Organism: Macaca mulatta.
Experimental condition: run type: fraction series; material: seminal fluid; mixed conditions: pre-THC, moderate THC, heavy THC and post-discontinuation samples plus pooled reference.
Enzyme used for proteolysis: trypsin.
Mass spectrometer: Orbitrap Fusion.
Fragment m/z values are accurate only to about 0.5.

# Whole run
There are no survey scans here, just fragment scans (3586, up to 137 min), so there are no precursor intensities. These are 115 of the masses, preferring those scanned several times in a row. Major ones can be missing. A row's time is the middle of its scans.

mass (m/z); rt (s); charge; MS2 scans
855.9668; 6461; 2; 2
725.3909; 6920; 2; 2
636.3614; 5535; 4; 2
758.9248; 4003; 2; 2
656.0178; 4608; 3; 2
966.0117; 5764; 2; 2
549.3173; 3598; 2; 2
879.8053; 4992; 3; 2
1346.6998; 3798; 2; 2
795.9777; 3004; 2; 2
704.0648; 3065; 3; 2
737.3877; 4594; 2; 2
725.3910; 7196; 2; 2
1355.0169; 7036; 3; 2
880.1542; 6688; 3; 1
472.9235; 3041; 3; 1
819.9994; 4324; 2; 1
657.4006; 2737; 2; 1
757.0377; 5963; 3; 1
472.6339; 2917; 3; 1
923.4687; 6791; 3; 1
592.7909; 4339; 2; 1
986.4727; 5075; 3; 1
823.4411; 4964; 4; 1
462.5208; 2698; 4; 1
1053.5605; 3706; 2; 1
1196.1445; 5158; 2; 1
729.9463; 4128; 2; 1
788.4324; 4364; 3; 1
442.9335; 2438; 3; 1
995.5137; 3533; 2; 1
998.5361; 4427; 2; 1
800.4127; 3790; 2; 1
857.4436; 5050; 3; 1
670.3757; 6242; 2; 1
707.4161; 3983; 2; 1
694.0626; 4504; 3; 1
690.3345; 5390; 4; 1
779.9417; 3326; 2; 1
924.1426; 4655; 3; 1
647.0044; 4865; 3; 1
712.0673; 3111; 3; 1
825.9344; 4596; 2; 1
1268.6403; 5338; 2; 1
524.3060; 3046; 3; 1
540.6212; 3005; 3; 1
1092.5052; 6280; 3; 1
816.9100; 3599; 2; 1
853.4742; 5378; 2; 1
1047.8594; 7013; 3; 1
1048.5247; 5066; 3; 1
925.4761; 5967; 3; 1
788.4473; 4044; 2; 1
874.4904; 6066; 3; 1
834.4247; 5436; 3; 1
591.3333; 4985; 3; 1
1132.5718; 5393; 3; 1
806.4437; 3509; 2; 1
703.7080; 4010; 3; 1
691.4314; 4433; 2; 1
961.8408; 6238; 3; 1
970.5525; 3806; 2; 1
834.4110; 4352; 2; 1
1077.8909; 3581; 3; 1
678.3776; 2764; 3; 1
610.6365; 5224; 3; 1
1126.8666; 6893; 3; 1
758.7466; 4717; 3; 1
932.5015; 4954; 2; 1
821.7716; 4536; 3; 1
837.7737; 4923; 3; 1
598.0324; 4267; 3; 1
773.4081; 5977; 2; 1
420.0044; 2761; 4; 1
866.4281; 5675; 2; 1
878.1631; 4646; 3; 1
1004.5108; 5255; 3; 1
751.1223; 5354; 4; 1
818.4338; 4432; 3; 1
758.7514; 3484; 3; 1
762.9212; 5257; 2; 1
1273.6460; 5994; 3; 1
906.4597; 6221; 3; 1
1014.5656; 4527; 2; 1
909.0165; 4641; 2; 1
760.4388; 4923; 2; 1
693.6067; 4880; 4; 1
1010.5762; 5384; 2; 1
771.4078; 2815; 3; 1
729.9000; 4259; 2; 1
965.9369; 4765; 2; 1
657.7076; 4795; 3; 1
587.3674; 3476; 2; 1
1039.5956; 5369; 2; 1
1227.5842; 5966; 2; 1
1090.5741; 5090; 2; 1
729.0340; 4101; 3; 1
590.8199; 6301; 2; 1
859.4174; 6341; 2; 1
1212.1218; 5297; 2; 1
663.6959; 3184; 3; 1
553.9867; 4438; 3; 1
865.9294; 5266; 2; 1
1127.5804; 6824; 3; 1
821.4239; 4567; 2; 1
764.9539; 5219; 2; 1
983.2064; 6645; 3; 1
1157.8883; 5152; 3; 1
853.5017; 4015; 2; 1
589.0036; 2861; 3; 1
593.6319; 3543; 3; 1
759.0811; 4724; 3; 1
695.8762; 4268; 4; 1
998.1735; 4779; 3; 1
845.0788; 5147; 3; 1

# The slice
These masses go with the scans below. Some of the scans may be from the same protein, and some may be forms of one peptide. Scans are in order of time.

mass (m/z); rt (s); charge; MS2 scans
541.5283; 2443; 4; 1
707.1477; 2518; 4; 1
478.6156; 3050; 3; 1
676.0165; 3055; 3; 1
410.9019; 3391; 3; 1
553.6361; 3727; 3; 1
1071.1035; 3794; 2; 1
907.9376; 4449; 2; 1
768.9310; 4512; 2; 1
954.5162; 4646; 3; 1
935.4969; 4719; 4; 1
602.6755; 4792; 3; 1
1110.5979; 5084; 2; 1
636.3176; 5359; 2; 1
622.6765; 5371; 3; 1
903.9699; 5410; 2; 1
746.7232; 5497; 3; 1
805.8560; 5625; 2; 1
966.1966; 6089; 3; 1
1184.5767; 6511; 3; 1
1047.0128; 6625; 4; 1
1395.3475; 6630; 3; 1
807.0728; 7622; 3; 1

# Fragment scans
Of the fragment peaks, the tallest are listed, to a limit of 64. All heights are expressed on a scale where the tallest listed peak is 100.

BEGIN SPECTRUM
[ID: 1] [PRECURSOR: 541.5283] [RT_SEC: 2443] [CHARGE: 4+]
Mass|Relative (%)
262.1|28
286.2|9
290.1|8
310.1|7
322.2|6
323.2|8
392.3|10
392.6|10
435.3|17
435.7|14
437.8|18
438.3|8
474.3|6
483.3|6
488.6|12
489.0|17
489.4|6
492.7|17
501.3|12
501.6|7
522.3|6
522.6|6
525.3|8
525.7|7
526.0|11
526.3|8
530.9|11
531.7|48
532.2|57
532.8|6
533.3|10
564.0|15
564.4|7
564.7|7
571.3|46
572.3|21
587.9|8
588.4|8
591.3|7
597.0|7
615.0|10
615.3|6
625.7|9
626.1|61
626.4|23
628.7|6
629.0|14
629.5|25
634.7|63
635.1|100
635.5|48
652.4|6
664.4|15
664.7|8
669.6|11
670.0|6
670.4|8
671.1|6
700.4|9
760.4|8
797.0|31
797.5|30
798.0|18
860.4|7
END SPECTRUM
Interpreted peaks: y2 262.1 | y4 474.3 | y5 571.3 | y5^2+ 286.2 | y6 700.4 | y7 860.4 | b2^2+ 437.8 | b3^2+ 530.9 | b4^2+ 587.9 | b5^2+ 652.4 | b7^2+ 797.0 | b7^3+ 531.7 | b10^3+ 635.1 | y5 iso1 572.3
Sequences that fit: {"(tmtpro)-K(tmtpro)HWNEC(cam)EPPDSR": "firm, 99%"}

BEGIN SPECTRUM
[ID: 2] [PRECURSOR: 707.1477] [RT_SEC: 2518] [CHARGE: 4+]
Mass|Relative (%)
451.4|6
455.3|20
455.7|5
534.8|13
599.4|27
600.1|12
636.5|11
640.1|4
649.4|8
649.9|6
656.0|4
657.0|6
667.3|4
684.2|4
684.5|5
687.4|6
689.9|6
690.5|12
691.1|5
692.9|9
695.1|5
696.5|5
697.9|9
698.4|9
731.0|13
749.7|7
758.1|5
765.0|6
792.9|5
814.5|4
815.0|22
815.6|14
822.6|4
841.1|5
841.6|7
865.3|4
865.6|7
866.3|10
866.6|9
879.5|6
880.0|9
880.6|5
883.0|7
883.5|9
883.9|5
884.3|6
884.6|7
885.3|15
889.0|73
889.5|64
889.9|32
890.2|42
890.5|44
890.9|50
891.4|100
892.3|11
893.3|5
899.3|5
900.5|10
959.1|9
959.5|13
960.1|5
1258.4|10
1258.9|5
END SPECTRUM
Interpreted peaks: y1 451.4 | y4 636.5 | y6^2+ 599.4 | y9^2+ 765.0 | y13^2+ 959.1 | b3^2+ 455.3 | b7^2+ 649.4 | b8^2+ 692.9 | b10^2+ 815.0 | b11^2+ 879.5 | b12^3+ 731.0
Sequences that fit: {"(tmtpro)-GK(tmtpro)DSATESEDEK(tmtpro)GGAK(tmtpro)": "firm, 99%"}

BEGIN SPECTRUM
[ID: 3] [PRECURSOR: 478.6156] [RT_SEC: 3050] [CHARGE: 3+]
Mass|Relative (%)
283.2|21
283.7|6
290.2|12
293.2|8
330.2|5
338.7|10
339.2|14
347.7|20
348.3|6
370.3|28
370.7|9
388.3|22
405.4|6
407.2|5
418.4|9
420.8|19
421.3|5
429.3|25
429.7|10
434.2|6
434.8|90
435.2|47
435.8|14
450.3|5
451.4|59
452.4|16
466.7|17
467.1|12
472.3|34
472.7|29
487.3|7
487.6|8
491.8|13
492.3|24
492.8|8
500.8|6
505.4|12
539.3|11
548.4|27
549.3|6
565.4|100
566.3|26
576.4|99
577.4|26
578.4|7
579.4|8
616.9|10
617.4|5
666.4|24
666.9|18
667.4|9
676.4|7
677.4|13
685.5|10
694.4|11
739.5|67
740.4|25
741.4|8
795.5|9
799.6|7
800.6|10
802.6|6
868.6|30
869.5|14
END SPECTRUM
Interpreted peaks: y1 451.4 | y2 565.4 | y2^2+ 283.2 | y3 694.4 | y3^2+ 347.7 | y4^2+ 429.3 | b2 505.4 | b3 576.4 | b4 739.5 | b4^2+ 370.3 | b5 868.6 | b5^2+ 434.8 | b6^2+ 491.8 | y3-H2O 676.4 | y3-NH3 677.4 | a3 or y2-NH3 548.4 | precursor-H2O^3+ 472.3 | y1 iso1 452.4 | y2 iso1 566.3 | b3 iso1 577.4 | b4 iso1 740.4 | b5 iso1 869.5
Sequences that fit: {"(tmtpro)-SIAYENK(tmtpro) at M+1": "firm, 98%"}

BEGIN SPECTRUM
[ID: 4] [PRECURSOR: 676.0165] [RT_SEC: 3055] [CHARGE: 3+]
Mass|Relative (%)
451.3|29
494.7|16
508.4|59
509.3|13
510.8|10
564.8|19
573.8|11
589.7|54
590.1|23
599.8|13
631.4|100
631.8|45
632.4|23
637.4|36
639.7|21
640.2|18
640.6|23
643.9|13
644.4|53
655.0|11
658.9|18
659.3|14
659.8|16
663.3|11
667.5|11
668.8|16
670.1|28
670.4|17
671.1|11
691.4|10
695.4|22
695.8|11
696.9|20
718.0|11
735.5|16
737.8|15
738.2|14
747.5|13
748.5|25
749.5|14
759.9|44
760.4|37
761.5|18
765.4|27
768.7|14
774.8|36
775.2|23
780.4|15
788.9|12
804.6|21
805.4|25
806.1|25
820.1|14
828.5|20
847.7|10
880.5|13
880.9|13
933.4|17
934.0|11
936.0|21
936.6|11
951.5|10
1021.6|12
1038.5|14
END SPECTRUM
Interpreted peaks: y1 451.3 | y2 508.4 | y3 637.4 | y4 765.4 | y5 880.5 | y6 951.5 | y7 1038.5 | y8^2+ 599.8 | b3 691.4 | b4 828.5 | b5^2+ 494.7 | b7^2+ 573.8 | b8^2+ 631.4 | b9^2+ 695.4 | b10^2+ 759.9 | y4-H2O 747.5 | y4-NH3 748.5 | y2 iso1 509.3 | y4-NH3 iso1 749.5
Sequences that fit: {"(tmtpro)-LC(cam)LHC(cam)SADQEGK(tmtpro)": "firm, 99%"}

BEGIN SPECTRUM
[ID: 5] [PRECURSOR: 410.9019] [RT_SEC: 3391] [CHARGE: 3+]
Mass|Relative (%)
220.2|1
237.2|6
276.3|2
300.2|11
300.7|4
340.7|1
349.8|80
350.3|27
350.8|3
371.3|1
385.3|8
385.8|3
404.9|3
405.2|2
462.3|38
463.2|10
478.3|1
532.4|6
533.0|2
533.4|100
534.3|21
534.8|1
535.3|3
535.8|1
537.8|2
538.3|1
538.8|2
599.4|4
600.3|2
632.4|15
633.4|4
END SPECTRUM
Interpreted peaks: y2 276.3 | y3 462.3 | y4 599.4 | y4^2+ 300.2 | y5^2+ 349.8 | b2 533.4 | b3 632.4 | b4^2+ 385.3 | y3 iso1 463.2 | b2 iso1 534.3 | y4 iso1 600.3 | b3 iso1 633.4
Sequences that fit: {"(tmtpro)-IDVHWTR": "good, 95%"}

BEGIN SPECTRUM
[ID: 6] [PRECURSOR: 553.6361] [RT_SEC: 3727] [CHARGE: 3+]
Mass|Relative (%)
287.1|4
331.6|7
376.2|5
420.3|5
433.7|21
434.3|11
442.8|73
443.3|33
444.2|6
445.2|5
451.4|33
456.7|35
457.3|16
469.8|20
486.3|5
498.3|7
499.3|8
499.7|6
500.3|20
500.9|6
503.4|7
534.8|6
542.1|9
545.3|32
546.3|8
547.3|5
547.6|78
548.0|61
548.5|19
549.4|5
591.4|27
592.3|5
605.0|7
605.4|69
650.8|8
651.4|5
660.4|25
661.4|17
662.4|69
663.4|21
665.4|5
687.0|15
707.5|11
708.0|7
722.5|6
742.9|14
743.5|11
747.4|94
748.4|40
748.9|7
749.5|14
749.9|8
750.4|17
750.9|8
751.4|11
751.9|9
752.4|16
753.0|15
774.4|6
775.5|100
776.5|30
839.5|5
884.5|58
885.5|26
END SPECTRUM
Interpreted peaks: y4 545.3 | y5 660.4 | y6 747.4 | y7 884.5 | y7^2+ 442.8 | y8^2+ 499.3 | y9^2+ 534.8 | b1 376.2 | b3 591.4 | b4 662.4 | b5 775.5 | b6^2+ 456.7 | b7^2+ 500.3 | b9^2+ 650.8 | b10^2+ 707.5 | b11^2+ 742.9 | y7-H2O^2+ 433.7 | precursor-H2O^3+ 547.6 | y4 iso1 546.3 | b3 iso1 592.3 | b4 iso1 663.4 | y6 iso1 748.4 | b5 iso1 776.5 | y7 iso1 885.5
Sequences that fit: {"(tmtpro)-ASQALHSDWLAR": "firm, 99%"}

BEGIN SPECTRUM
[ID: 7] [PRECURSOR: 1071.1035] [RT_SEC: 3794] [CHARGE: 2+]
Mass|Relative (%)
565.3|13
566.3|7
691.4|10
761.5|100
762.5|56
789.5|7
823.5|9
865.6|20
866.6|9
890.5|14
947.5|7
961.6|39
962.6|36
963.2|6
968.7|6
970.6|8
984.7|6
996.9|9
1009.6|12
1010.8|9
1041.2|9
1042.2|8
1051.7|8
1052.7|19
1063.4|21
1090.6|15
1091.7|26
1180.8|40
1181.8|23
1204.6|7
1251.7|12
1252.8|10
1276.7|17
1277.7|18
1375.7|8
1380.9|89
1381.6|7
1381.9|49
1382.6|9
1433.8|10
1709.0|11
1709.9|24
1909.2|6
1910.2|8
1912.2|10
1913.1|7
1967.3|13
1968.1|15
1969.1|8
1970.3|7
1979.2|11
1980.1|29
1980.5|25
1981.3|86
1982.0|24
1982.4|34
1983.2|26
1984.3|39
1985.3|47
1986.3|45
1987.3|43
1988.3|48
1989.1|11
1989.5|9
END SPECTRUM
Interpreted peaks: y4 565.3 | y6 761.5 | y7 890.5 | y8 961.6 | y9 1090.6 | y10 1276.7 | y11 1709.0 | b2 865.6 | b3 1051.7 | b4 1180.8 | b5 1251.7 | b6 1380.9 | b11 1967.3 | y6 iso1 762.5 | b2 iso1 866.6 | b4 iso1 1181.8 | b5 iso1 1252.8 | b11 iso1 1968.1
Sequences that fit: {"(tmtpro)-QK(tmtpro)WEAEPVYVQR": "firm, 99%"}

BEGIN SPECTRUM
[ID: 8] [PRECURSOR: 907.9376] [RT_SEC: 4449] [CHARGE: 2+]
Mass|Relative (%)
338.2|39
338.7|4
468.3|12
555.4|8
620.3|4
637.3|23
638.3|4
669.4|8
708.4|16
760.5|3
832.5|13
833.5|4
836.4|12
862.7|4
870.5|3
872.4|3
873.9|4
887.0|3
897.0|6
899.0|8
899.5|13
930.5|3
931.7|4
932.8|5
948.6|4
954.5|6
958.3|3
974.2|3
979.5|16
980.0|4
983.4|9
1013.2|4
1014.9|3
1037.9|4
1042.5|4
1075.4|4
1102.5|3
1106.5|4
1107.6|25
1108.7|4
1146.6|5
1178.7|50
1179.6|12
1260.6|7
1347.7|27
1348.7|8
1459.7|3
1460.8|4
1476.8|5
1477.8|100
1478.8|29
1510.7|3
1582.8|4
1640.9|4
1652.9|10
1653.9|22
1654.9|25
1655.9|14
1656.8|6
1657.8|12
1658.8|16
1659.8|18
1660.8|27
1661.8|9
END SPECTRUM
Interpreted peaks: y2 338.2 | y5 637.3 | y6 708.4 | y7 836.4 | y8 983.4 | y9 1146.6 | y10 1260.6 | y11 1347.7 | b1 468.3 | b2 555.4 | b3 669.4 | b4 832.5 | b5 979.5 | b6 1107.6 | b7 1178.7 | b10 1477.8 | b11 1640.9 | y5-NH3 620.3 | b10-H2O 1459.7 | b10-NH3 1460.8 | precursor-H2O^2+ 899.0 | y5 iso1 638.3 | b4 iso1 833.5 | b6 iso1 1108.7 | b7 iso1 1179.6 | y11 iso1 1348.7 | b10 iso1 1478.8
Sequences that fit: {"(tmtpro)-YSNYFQAPSDYR": "firm, 99%"}

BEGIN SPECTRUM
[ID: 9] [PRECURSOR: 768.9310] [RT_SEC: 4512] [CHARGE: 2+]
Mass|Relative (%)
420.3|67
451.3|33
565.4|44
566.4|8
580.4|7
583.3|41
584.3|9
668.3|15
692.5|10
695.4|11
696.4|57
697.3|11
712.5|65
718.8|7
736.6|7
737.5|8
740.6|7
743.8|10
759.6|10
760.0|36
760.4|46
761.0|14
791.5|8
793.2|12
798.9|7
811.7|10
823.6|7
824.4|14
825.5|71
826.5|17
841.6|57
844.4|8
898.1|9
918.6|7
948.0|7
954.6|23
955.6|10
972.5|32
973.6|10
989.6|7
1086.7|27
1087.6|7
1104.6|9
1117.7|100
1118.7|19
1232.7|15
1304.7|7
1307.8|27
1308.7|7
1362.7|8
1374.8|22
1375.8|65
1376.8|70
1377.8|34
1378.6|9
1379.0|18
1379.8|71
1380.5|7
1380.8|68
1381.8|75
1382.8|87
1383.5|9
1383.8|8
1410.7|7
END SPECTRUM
Interpreted peaks: y1 451.3 | y2 565.4 | y3 712.5 | y4 841.6 | y5 954.6 | y6 1117.7 | b1 420.3 | b2 583.3 | b3 696.4 | b4 825.5 | b5 972.5 | b6 1086.7 | y3-NH3 695.4 | y4-H2O 823.6 | y4-NH3 824.4 | a3 668.3 | precursor-H2O^2+ 760.0 | y2 iso1 566.4 | b2 iso1 584.3 | b3 iso1 697.3 | b4 iso1 826.5 | y5 iso1 955.6 | b5 iso1 973.6 | b6 iso1 1087.6 | y6 iso1 1118.7
Sequences that fit: {"(tmtpro)-DYIEFNK(tmtpro)": "firm, 99%"}

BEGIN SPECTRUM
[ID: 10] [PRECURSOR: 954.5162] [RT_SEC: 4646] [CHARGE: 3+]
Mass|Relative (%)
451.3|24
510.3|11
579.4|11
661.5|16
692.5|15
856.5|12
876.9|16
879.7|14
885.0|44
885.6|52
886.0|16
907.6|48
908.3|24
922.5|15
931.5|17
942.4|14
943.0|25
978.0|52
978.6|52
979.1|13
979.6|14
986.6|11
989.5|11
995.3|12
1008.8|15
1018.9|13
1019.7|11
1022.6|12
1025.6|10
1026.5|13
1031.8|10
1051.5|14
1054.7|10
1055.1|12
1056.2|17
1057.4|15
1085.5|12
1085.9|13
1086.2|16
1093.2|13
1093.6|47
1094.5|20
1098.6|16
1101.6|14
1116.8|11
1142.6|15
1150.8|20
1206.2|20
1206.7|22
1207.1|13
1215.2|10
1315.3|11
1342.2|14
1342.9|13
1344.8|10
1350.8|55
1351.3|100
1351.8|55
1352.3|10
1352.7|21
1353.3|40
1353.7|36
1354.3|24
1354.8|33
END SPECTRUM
Interpreted peaks: y1 451.3 | y2 579.4 | y3 692.5 | y5 907.6 | y6 1022.6 | y7 1150.8 | y9^2+ 885.0 | y15^2+ 1215.2 | b3 661.5 | b6 978.6 | b7 1093.6 | b9^2+ 856.5 | b11^2+ 978.0 | b13^2+ 1085.9 | b15^2+ or y15-H2O^2+ 1206.2 | b7 iso1 1094.5
Sequences that fit: {"(tmtpro)-QVEGMEDWK(tmtpro)QDSQLQK(tmtpro)": "firm, 99%"}

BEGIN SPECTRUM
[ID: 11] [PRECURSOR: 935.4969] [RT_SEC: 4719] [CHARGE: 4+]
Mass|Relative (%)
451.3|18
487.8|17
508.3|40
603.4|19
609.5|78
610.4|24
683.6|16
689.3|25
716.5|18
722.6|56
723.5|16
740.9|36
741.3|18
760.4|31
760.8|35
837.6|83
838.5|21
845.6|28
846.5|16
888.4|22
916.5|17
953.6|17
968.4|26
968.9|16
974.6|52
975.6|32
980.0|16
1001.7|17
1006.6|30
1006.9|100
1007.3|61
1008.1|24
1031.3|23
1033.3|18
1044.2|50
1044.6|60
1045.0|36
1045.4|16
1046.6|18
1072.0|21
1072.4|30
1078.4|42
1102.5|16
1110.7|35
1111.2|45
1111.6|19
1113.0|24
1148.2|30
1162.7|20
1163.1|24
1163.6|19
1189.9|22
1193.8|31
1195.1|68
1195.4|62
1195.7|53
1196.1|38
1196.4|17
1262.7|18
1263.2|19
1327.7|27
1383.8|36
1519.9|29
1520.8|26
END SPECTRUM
Interpreted peaks: y1 451.3 | y2 508.3 | y3 609.5 | y4 722.6 | y5 837.6 | y14^2+ 1110.7 | y14^3+ 740.9 | y21^3+ 1046.6 | b3 603.4 | b4 716.5 | b5 845.6 | b10 1519.9 | b14^2+ 1162.7 | b19^3+ 968.4 | b20^3+ 1006.9 | b21^3+ 1044.6 | y6^2+ or b6^2+ 487.8 | y6 or b6 974.6 | b8 or b16^2+ 1262.7 | y3 iso1 610.4 | y4 iso1 723.5 | y5 iso1 838.5 | b5 iso1 846.5 | b10 iso1 1520.8
Sequences that fit: {"(tmtpro)-VAQLEEQC(cam)QEPC(cam)K(tmtpro)DTVQIHDITGK(tmtpro)": "firm, 99%"}

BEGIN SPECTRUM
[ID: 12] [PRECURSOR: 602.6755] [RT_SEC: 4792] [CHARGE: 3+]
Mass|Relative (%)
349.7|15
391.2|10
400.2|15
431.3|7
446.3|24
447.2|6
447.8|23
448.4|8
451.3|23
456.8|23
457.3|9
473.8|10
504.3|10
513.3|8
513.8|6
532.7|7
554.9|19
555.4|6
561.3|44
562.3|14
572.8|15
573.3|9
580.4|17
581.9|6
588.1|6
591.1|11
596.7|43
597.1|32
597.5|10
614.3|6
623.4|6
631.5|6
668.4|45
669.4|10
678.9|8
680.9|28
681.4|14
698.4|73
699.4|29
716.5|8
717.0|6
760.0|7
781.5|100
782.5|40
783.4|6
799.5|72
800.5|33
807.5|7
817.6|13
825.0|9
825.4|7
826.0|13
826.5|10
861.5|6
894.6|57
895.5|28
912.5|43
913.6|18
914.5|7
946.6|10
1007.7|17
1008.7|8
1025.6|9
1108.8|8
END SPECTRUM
Interpreted peaks: y4 446.3 | y5 561.3 | y6 698.4 | y6^2+ 349.7 | y7 799.5 | y7^2+ 400.2 | y8 912.5 | y8^2+ 456.8 | y9 1025.6 | y9^2+ 513.3 | b3 668.4 | b4 781.5 | b5 894.6 | b6 1007.7 | b7 1108.8 | b7^2+ 554.9 | b8^2+ 623.4 | b9^2+ 680.9 | b10^2+ 716.5 | b11^2+ 760.0 | b12-H2O^2+ 807.5 | y7-H2O^2+ or b4^2+ 391.2 | y8-H2O^2+ or b5^2+ 447.8 | b6^2+ or y9-H2O^2+ 504.3 | precursor-H2O^3+ 596.7 | y4 iso1 447.2 | y5 iso1 562.3 | b3 iso1 669.4 | y6 iso1 699.4 | b4 iso1 782.5 | y7 iso1 800.5 | b5 iso1 895.5 | y8 iso1 913.6 | b6 iso1 1008.7
Sequences that fit: {"(tmtpro)-YEALILTHDASIR": "firm, 99%"}

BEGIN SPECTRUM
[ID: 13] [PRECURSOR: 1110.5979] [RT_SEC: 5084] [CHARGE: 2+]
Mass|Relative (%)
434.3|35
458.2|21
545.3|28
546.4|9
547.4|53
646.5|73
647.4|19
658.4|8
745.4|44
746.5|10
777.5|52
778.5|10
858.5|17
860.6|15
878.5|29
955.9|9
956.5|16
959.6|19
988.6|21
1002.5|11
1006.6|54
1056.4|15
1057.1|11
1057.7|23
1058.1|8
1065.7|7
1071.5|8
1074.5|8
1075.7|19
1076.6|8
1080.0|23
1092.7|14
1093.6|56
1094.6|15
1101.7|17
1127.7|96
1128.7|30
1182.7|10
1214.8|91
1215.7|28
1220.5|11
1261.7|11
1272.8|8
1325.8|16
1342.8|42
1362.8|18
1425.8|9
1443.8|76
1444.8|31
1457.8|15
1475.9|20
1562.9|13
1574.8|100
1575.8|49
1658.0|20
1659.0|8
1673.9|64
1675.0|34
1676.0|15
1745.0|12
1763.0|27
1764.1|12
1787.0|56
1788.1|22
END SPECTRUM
Interpreted peaks: y4 458.2 | y5 545.3 | y6 658.4 | y7 745.4 | y8 858.5 | y9 959.6 | y11 1127.7 | y12 1214.8 | y13 1342.8 | y14 1443.8 | y15 1574.8 | y16 1673.9 | y17 1787.0 | b1 434.3 | b2 547.4 | b3 646.5 | b4 777.5 | b5 878.5 | b6 1006.6 | b7 1093.6 | b9 1261.7 | b10 1362.8 | b11 1475.9 | b12 1562.9 | b13 1676.0 | b14 1763.0 | y13-NH3 1325.8 | y14-H2O 1425.8 | b5-H2O 860.6 | b6-H2O 988.6 | b7-H2O 1075.7 | b11-H2O 1457.8 | b13-H2O 1658.0 | b14-H2O 1745.0 | a7 1065.7 | precursor-H2O^2+ 1101.7 | y5 iso1 546.4 | b3 iso1 647.4 | y7 iso1 746.5 | b4 iso1 778.5 | b7 iso1 1094.6 | y11 iso1 1128.7 | y12 iso1 1215.7 | y14 iso1 1444.8 | y15 iso1 1575.8 | y16 iso1 1675.0 | b14 iso1 1764.1 | y17 iso1 1788.1
Sequences that fit: {"(tmtpro)-EIVMTQSPATLSLSPGER": "firm, 99%"}

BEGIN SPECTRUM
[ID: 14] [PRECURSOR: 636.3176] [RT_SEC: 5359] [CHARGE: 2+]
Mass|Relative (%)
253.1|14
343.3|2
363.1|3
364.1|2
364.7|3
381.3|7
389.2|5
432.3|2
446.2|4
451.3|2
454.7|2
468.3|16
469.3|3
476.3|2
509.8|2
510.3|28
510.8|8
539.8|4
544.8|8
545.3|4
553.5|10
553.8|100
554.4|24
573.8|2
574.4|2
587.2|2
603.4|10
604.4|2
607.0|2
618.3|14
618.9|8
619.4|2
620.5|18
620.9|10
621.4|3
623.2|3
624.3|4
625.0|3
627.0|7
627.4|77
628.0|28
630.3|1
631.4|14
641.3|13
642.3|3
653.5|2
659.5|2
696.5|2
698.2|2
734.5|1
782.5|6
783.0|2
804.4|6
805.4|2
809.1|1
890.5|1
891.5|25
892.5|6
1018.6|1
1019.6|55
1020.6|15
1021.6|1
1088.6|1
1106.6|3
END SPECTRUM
Interpreted peaks: y2 253.1 | y3 381.3 | y5 641.3 | y6 804.4 | b1 468.3 | b2 631.4 | b4 891.5 | b5 1019.6 | b6 1106.6 | y3-H2O 363.1 | y5-H2O 623.2 | y5-NH3 624.3 | a2 603.4 | precursor-H2O^2+ 627.4 | b1 iso1 469.3 | y5 iso1 642.3 | y6 iso1 805.4 | b4 iso1 892.5 | b5 iso1 1020.6
Sequences that fit: {"(tmtpro)-YYPYQSF": "firm, 98%"}

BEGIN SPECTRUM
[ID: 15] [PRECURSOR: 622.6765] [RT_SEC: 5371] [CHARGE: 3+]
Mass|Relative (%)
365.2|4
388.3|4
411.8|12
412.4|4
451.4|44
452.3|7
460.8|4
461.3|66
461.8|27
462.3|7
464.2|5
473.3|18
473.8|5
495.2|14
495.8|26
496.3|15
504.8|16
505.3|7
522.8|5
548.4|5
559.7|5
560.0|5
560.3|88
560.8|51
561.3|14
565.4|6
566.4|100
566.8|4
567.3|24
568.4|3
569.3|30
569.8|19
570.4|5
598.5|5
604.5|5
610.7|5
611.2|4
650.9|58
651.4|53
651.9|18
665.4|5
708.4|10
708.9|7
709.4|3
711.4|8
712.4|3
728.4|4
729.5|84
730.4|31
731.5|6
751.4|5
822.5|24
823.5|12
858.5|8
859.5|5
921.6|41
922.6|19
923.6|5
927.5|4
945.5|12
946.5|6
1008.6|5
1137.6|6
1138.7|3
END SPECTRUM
Interpreted peaks: nothing assigned
Sequences that fit: unknown

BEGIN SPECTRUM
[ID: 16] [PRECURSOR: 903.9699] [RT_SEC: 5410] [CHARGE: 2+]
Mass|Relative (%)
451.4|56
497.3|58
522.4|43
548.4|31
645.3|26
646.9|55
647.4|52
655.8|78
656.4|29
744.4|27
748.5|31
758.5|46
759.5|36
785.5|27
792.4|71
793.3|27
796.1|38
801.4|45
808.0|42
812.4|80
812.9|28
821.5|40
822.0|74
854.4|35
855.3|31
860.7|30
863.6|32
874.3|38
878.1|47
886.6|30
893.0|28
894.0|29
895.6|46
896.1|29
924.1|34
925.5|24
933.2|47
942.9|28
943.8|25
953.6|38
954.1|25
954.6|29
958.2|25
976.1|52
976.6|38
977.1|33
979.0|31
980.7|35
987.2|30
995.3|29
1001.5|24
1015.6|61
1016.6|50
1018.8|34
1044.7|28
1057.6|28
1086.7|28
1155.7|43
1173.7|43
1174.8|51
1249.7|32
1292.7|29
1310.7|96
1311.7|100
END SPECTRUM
Interpreted peaks: y4 497.3 | y7 792.4 | y12 1249.7 | b4 645.3 | b5 744.4 | b6 801.4 | b8 1015.6 | b9 1086.7 | b10 1173.7 | b11 1310.7 | b11-H2O 1292.7 | y7 iso1 793.3
Sequences that fit: {"(tmtpro)-GPVSVGVDASHPSFF": "firm, 99%"}

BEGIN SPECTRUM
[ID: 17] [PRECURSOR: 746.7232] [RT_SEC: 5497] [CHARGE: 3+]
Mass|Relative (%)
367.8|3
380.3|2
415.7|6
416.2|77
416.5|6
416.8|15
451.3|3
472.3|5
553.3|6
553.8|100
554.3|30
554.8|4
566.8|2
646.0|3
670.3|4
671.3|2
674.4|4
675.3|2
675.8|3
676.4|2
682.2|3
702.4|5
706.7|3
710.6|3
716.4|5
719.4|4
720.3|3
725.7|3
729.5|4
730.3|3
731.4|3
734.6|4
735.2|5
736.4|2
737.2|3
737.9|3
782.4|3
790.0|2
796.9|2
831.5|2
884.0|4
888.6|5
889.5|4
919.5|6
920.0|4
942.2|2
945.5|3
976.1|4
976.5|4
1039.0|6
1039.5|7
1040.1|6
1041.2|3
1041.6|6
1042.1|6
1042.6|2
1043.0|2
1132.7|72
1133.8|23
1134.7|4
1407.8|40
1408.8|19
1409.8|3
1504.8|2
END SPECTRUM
Interpreted peaks: y4 472.3 | y6 702.4 | y8 888.6 | y10 1132.7 | y10^2+ 566.8 | y12 1407.8 | b4 716.4 | b5 831.5 | b5^2+ 416.2 | b7^2+ 553.8 | b10^2+ 719.4 | b13^2+ 884.0 | b14^2+ 919.5 | b15^2+ 976.1 | y10 iso1 1133.8 | y12 iso1 1408.8
Sequences that fit: {"(tmtpro)-RPSAN(deam)C(cam)DPFSVTEALIR": "firm, 98%"}

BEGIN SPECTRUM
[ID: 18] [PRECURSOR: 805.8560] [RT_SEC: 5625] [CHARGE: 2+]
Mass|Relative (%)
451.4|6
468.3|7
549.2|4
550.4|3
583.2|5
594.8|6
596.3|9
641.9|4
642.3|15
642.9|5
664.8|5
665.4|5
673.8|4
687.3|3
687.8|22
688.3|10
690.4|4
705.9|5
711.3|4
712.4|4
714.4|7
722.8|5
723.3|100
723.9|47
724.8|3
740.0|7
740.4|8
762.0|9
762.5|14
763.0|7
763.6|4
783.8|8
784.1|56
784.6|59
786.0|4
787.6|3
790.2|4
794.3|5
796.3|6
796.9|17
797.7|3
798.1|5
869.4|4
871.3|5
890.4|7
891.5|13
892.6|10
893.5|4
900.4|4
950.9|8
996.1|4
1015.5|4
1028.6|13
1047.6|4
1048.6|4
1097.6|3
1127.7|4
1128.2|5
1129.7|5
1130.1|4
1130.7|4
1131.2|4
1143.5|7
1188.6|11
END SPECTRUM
Interpreted peaks: y4 583.2 | y6 711.3 | y7 871.3 | y10 1143.5 | b1 468.3 | b2 596.3 | b4 740.4 | b5 900.4 | b7 1028.6 | b8 1188.6 | b4-NH3 723.3 | a4 712.4 | precursor-H2O^2+ 796.9
Sequences that fit: {"(tmtpro)-YQGSC(cam)GAC(cam)WAF": "firm, 99%"}

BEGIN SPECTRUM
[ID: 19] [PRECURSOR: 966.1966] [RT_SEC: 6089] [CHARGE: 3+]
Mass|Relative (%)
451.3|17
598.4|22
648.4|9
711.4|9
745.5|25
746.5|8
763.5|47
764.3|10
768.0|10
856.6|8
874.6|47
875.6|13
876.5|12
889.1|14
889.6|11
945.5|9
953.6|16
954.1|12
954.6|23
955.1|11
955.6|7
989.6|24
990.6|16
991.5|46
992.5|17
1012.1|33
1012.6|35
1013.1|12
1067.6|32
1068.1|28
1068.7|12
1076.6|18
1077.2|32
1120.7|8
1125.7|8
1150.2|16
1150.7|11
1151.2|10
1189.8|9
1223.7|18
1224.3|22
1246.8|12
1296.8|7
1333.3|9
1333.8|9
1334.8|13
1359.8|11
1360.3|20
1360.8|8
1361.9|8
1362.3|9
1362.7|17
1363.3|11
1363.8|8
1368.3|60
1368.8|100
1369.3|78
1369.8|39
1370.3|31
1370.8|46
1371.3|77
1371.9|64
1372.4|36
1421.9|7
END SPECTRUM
Interpreted peaks: y1 451.3 | y2 598.4 | y3 745.5 | y4 874.6 | y5 989.6 | y6 1421.9 | y7^2+ 768.0 | y9^2+ 889.1 | y10^2+ 953.6 | y12^2+ 1067.6 | y14^2+ 1189.8 | b3 648.4 | b4 763.5 | b6 991.5 | b7 1120.7 | b9 1362.7 | b11^2+ 954.6 | b12^2+ 1012.1 | b13^2+ 1076.6 | b14^2+ 1150.2 | b15^2+ 1223.7 | y4-H2O 856.6 | y3 iso1 746.5 | b4 iso1 764.3 | y4 iso1 875.6 | y5 iso1 990.6 | b6 iso1 992.5
Sequences that fit: {"(tmtpro)-TIEDLDENQLK(tmtpro)DEFFK(tmtpro)": "firm, 99%"}

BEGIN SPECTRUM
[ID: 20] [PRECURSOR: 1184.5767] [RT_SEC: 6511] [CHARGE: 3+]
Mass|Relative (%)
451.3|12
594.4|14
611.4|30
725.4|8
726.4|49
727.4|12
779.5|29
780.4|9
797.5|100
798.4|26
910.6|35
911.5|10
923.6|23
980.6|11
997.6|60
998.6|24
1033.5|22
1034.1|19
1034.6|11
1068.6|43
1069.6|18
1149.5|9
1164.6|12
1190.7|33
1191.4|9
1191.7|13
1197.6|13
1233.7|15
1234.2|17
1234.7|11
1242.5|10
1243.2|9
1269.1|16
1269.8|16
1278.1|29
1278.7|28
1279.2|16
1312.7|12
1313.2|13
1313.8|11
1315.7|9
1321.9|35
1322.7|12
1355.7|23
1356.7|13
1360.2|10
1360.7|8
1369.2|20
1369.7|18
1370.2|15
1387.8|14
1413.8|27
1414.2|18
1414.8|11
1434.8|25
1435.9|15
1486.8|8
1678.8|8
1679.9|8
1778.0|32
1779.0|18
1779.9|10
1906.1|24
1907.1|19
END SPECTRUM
Interpreted peaks: y1 451.3 | y2 611.4 | y3 726.4 | y4 797.5 | y5 910.6 | y6 997.6 | y7 1068.6 | y8 1197.6 | y10 1355.7 | y11 1486.8 | b3 594.4 | b7 923.6 | b8 980.6 | b10 1190.7 | b12 1434.8 | b14 1678.8 | b15 1778.0 | b16 1906.1 | b17^2+ 1033.5 | b21^2+ 1242.5 | b23^2+ 1321.9 | b25^2+ 1413.8 | b21-H2O^2+ 1233.7 | b23-H2O^2+ 1312.7 | b24-H2O^2+ 1369.2 | b5 or y4-H2O 779.5 | y3 iso1 727.4 | y4 iso1 798.4 | y5 iso1 911.5 | y6 iso1 998.6 | y7 iso1 1069.6 | y10 iso1 1356.7 | b12 iso1 1435.9 | b14 iso1 1679.9 | b15 iso1 1779.0 | b16 iso1 1907.1
Sequences that fit: {"(tmtpro)-AAFGQGSGPIMLDEVQC(cam)MGTEASLADC(cam)K(tmtpro)": "firm, 99%"}

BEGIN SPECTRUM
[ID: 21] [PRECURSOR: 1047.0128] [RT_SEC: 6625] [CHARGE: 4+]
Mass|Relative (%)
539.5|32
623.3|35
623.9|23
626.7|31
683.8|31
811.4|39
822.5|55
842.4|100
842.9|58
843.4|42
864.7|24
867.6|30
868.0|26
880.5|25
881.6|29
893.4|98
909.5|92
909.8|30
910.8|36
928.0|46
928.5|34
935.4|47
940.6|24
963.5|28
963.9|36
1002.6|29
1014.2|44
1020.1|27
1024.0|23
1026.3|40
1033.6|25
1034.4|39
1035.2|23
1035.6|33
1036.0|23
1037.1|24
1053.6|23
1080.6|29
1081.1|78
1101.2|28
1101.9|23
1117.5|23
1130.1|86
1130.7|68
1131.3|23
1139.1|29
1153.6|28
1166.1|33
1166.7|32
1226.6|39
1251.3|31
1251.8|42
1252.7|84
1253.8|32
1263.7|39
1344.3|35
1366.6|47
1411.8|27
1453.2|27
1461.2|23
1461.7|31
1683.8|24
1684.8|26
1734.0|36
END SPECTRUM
Interpreted peaks: y7 893.4 | y10 1252.7 | y11 1366.6 | y14 1683.8 | y14^2+ 842.4 | y16^2+ 928.0 | y17^2+ 963.5 | y26^2+ 1461.2 | b5 822.5 | b6 909.5 | b10 1263.7 | b14 1734.0 | b18^2+ 1080.6 | b19^2+ 1130.1 | b20^2+ 1166.1 | b22^2+ 1251.3 | a6 881.6 | y10 iso1 1253.8 | y14 iso1 1684.8
Sequences that fit: {"(tmtpro)-IADAFSPASVDNQLNAQLVAGNPGYNPYVEC(cam)QDSVR at M+1": "tentative, 45%", "(tmtpro)-IADAFSPASVDNQLNAQLVAGN(deam)PGYNPYVEC(cam)QDSVR": "speculative, 20%", "(tmtpro)-IADAFSPASVDN(deam)QLNAQLVAGNPGYNPYVEC(cam)QDSVR": "speculative, 10%", "(tmtpro)-IADAFSPASVDNQ(deam)LNAQLVAGNPGYNPYVEC(cam)QDSVR": "speculative, 5%"}

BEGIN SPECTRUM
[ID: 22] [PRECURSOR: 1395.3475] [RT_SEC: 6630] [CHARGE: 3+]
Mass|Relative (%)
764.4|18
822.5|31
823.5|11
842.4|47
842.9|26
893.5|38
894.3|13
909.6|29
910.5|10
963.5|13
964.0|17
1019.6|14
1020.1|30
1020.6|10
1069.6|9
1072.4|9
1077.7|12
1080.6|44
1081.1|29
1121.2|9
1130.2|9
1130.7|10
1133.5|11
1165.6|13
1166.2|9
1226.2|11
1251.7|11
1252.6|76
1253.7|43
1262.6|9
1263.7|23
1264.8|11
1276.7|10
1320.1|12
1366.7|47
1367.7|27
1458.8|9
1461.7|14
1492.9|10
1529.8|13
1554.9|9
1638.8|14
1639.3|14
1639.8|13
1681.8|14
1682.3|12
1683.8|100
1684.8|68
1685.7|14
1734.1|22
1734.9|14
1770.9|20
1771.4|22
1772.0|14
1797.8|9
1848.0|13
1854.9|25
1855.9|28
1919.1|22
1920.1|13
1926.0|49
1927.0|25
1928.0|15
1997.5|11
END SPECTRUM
Interpreted peaks: y6 764.4 | y7 893.5 | y10 1252.6 | y11 1366.7 | y12 1529.8 | y14 1683.8 | y14^2+ 842.4 | y15 1797.8 | y16 1854.9 | y17 1926.0 | y17^2+ 963.5 | y19^2+ 1069.6 | y20^2+ 1133.5 | y22^2+ 1226.2 | y31^2+ 1681.8 | b5 822.5 | b6 909.6 | b8 1077.7 | b10 1263.7 | b12 1492.9 | b15 1848.0 | b16 1919.1 | b18^2+ 1080.6 | b19^2+ 1130.2 | b20^2+ 1165.6 | b19-H2O^2+ 1121.2 | b5 iso1 823.5 | y7 iso1 894.3 | b6 iso1 910.5 | y10 iso1 1253.7 | b10 iso1 1264.8 | y11 iso1 1367.7 | y14 iso1 1684.8 | y16 iso1 1855.9 | b16 iso1 1920.1 | y17 iso1 1927.0
Sequences that fit: {"(tmtpro)-IADAFSPASVDNQLNAQLVAGNPGYNPYVEC(cam)QDSVR": "firm, 99%"}

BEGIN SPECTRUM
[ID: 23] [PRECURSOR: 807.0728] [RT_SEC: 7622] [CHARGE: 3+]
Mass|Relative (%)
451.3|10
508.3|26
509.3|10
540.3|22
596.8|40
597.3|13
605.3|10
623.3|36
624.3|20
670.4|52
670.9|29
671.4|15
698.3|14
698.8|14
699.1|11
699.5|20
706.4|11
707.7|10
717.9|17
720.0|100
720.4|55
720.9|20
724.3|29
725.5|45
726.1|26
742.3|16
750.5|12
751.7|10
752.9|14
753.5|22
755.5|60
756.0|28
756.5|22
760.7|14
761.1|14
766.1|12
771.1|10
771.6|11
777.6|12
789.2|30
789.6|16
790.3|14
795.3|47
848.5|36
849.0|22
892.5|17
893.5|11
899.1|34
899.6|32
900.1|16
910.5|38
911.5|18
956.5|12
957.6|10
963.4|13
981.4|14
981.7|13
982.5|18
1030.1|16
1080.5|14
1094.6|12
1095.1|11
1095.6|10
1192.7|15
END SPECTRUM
Interpreted peaks: y4 508.3 | y5 623.3 | y6 724.3 | y7 795.3 | y8 910.5 | y9 981.4 | y10 1080.5 | y13^2+ 699.5 | b8 1192.7 | b8^2+ 596.8 | b9^2+ 670.4 | b10^2+ 720.0 | b11^2+ 755.5 | b13^2+ 848.5 | b14^2+ 899.1 | b15^2+ 956.5 | b16^2+ 1030.1 | b17^2+ 1094.6 | y6-H2O 706.4 | y5-H2O or y11-H2O^2+ 605.3 | y4 iso1 509.3 | y8 iso1 911.5
Sequences that fit: {"(tmtpro)-ALMLC(cam)EGLFVADATDFEGR": "firm, 99%"}

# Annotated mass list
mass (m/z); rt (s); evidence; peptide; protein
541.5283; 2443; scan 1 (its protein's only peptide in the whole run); (tmtpro)-K(tmtpro)HWNEC(cam)EPPDSR; HRG (rests on one peptide)
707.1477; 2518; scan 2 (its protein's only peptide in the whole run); (tmtpro)-GK(tmtpro)DSATESEDEK(tmtpro)GGAK(tmtpro); CYLC2 (rests on one peptide)
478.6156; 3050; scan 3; (tmtpro)-SIAYENK(tmtpro) at M+1; LGALS3BP
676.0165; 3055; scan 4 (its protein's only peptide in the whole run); (tmtpro)-LC(cam)LHC(cam)SADQEGK(tmtpro); KIT (rests on one peptide)
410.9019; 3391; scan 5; (tmtpro)-IDVHWTR; AZGP1
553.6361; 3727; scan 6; (tmtpro)-ASQALHSDWLAR; AGA
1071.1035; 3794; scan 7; (tmtpro)-QK(tmtpro)WEAEPVYVQR; AZGP1
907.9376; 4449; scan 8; (tmtpro)-YSNYFQAPSDYR; LGALS3BP
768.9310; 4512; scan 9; (tmtpro)-DYIEFNK(tmtpro); AZGP1
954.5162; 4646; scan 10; (tmtpro)-QVEGMEDWK(tmtpro)QDSQLQK(tmtpro); AZGP1
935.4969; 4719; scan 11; (tmtpro)-VAQLEEQC(cam)QEPC(cam)K(tmtpro)DTVQIHDITGK(tmtpro); Fibrinogen gamma chain (F6UYY8)
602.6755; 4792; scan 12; (tmtpro)-YEALILTHDASIR; Fibrinogen gamma chain (F6UYY8)
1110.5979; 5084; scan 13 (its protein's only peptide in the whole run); (tmtpro)-EIVMTQSPATLSLSPGER; Ig-like domain-containing protein (G8F1L1) (rests on one peptide)
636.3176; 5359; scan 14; (tmtpro)-YYPYQSF; LGALS3BP
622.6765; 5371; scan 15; unlabelled; -
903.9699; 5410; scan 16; (tmtpro)-GPVSVGVDASHPSFF; CTSS
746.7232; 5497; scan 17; (tmtpro)-RPSAN(deam)C(cam)DPFSVTEALIR; GLUL
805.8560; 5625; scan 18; (tmtpro)-YQGSC(cam)GAC(cam)WAF; CTSS
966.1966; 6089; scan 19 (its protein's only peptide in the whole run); (tmtpro)-TIEDLDENQLK(tmtpro)DEFFK(tmtpro); ARMT1 (rests on one peptide)
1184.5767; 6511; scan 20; (tmtpro)-AAFGQGSGPIMLDEVQC(cam)MGTEASLADC(cam)K(tmtpro); LGALS3BP
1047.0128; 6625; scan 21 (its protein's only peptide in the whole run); (tmtpro)-IADAFSPASVDNQLNAQLVAGNPGYNPYVEC(cam)QDSVR at M+1 (only a guess); Lipolysis-stimulated lipoprotein receptor (G7NM44), if the peptide is right (rests on one peptide)
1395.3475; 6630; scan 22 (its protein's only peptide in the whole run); (tmtpro)-IADAFSPASVDNQLNAQLVAGNPGYNPYVEC(cam)QDSVR; Lipolysis-stimulated lipoprotein receptor (G7NM44) (rests on one peptide)
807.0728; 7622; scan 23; (tmtpro)-ALMLC(cam)EGLFVADATDFEGR; LGALS3BP

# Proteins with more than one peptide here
- Scans 3, 8, 14, 20 and 23: 5 peptides of Galectin-3-binding protein (LGALS3BP, A0A5F8ARF6). These scans cover residues 104-131, 469-487 and 541-566 of its 611 residues.
- Scans 5, 7, 9 and 10: 4 peptides of Zinc-alpha-2-glycoprotein (AZGP1, F6YWS9). These scans cover residues 76-91, 143-149, 166-177 and 235-241 of its 322 residues.
- Scans 11 and 12: 2 peptides of Fibrinogen gamma chain (EGK_16177, F6UYY8). These scans cover residues 122-134 and 154-177 of its 453 residues.
- Scans 16 and 18: 2 peptides of Cathepsin K (CTSS, F7B4I9). These scans cover residues 132-142 and 246-260 of its 354 residues.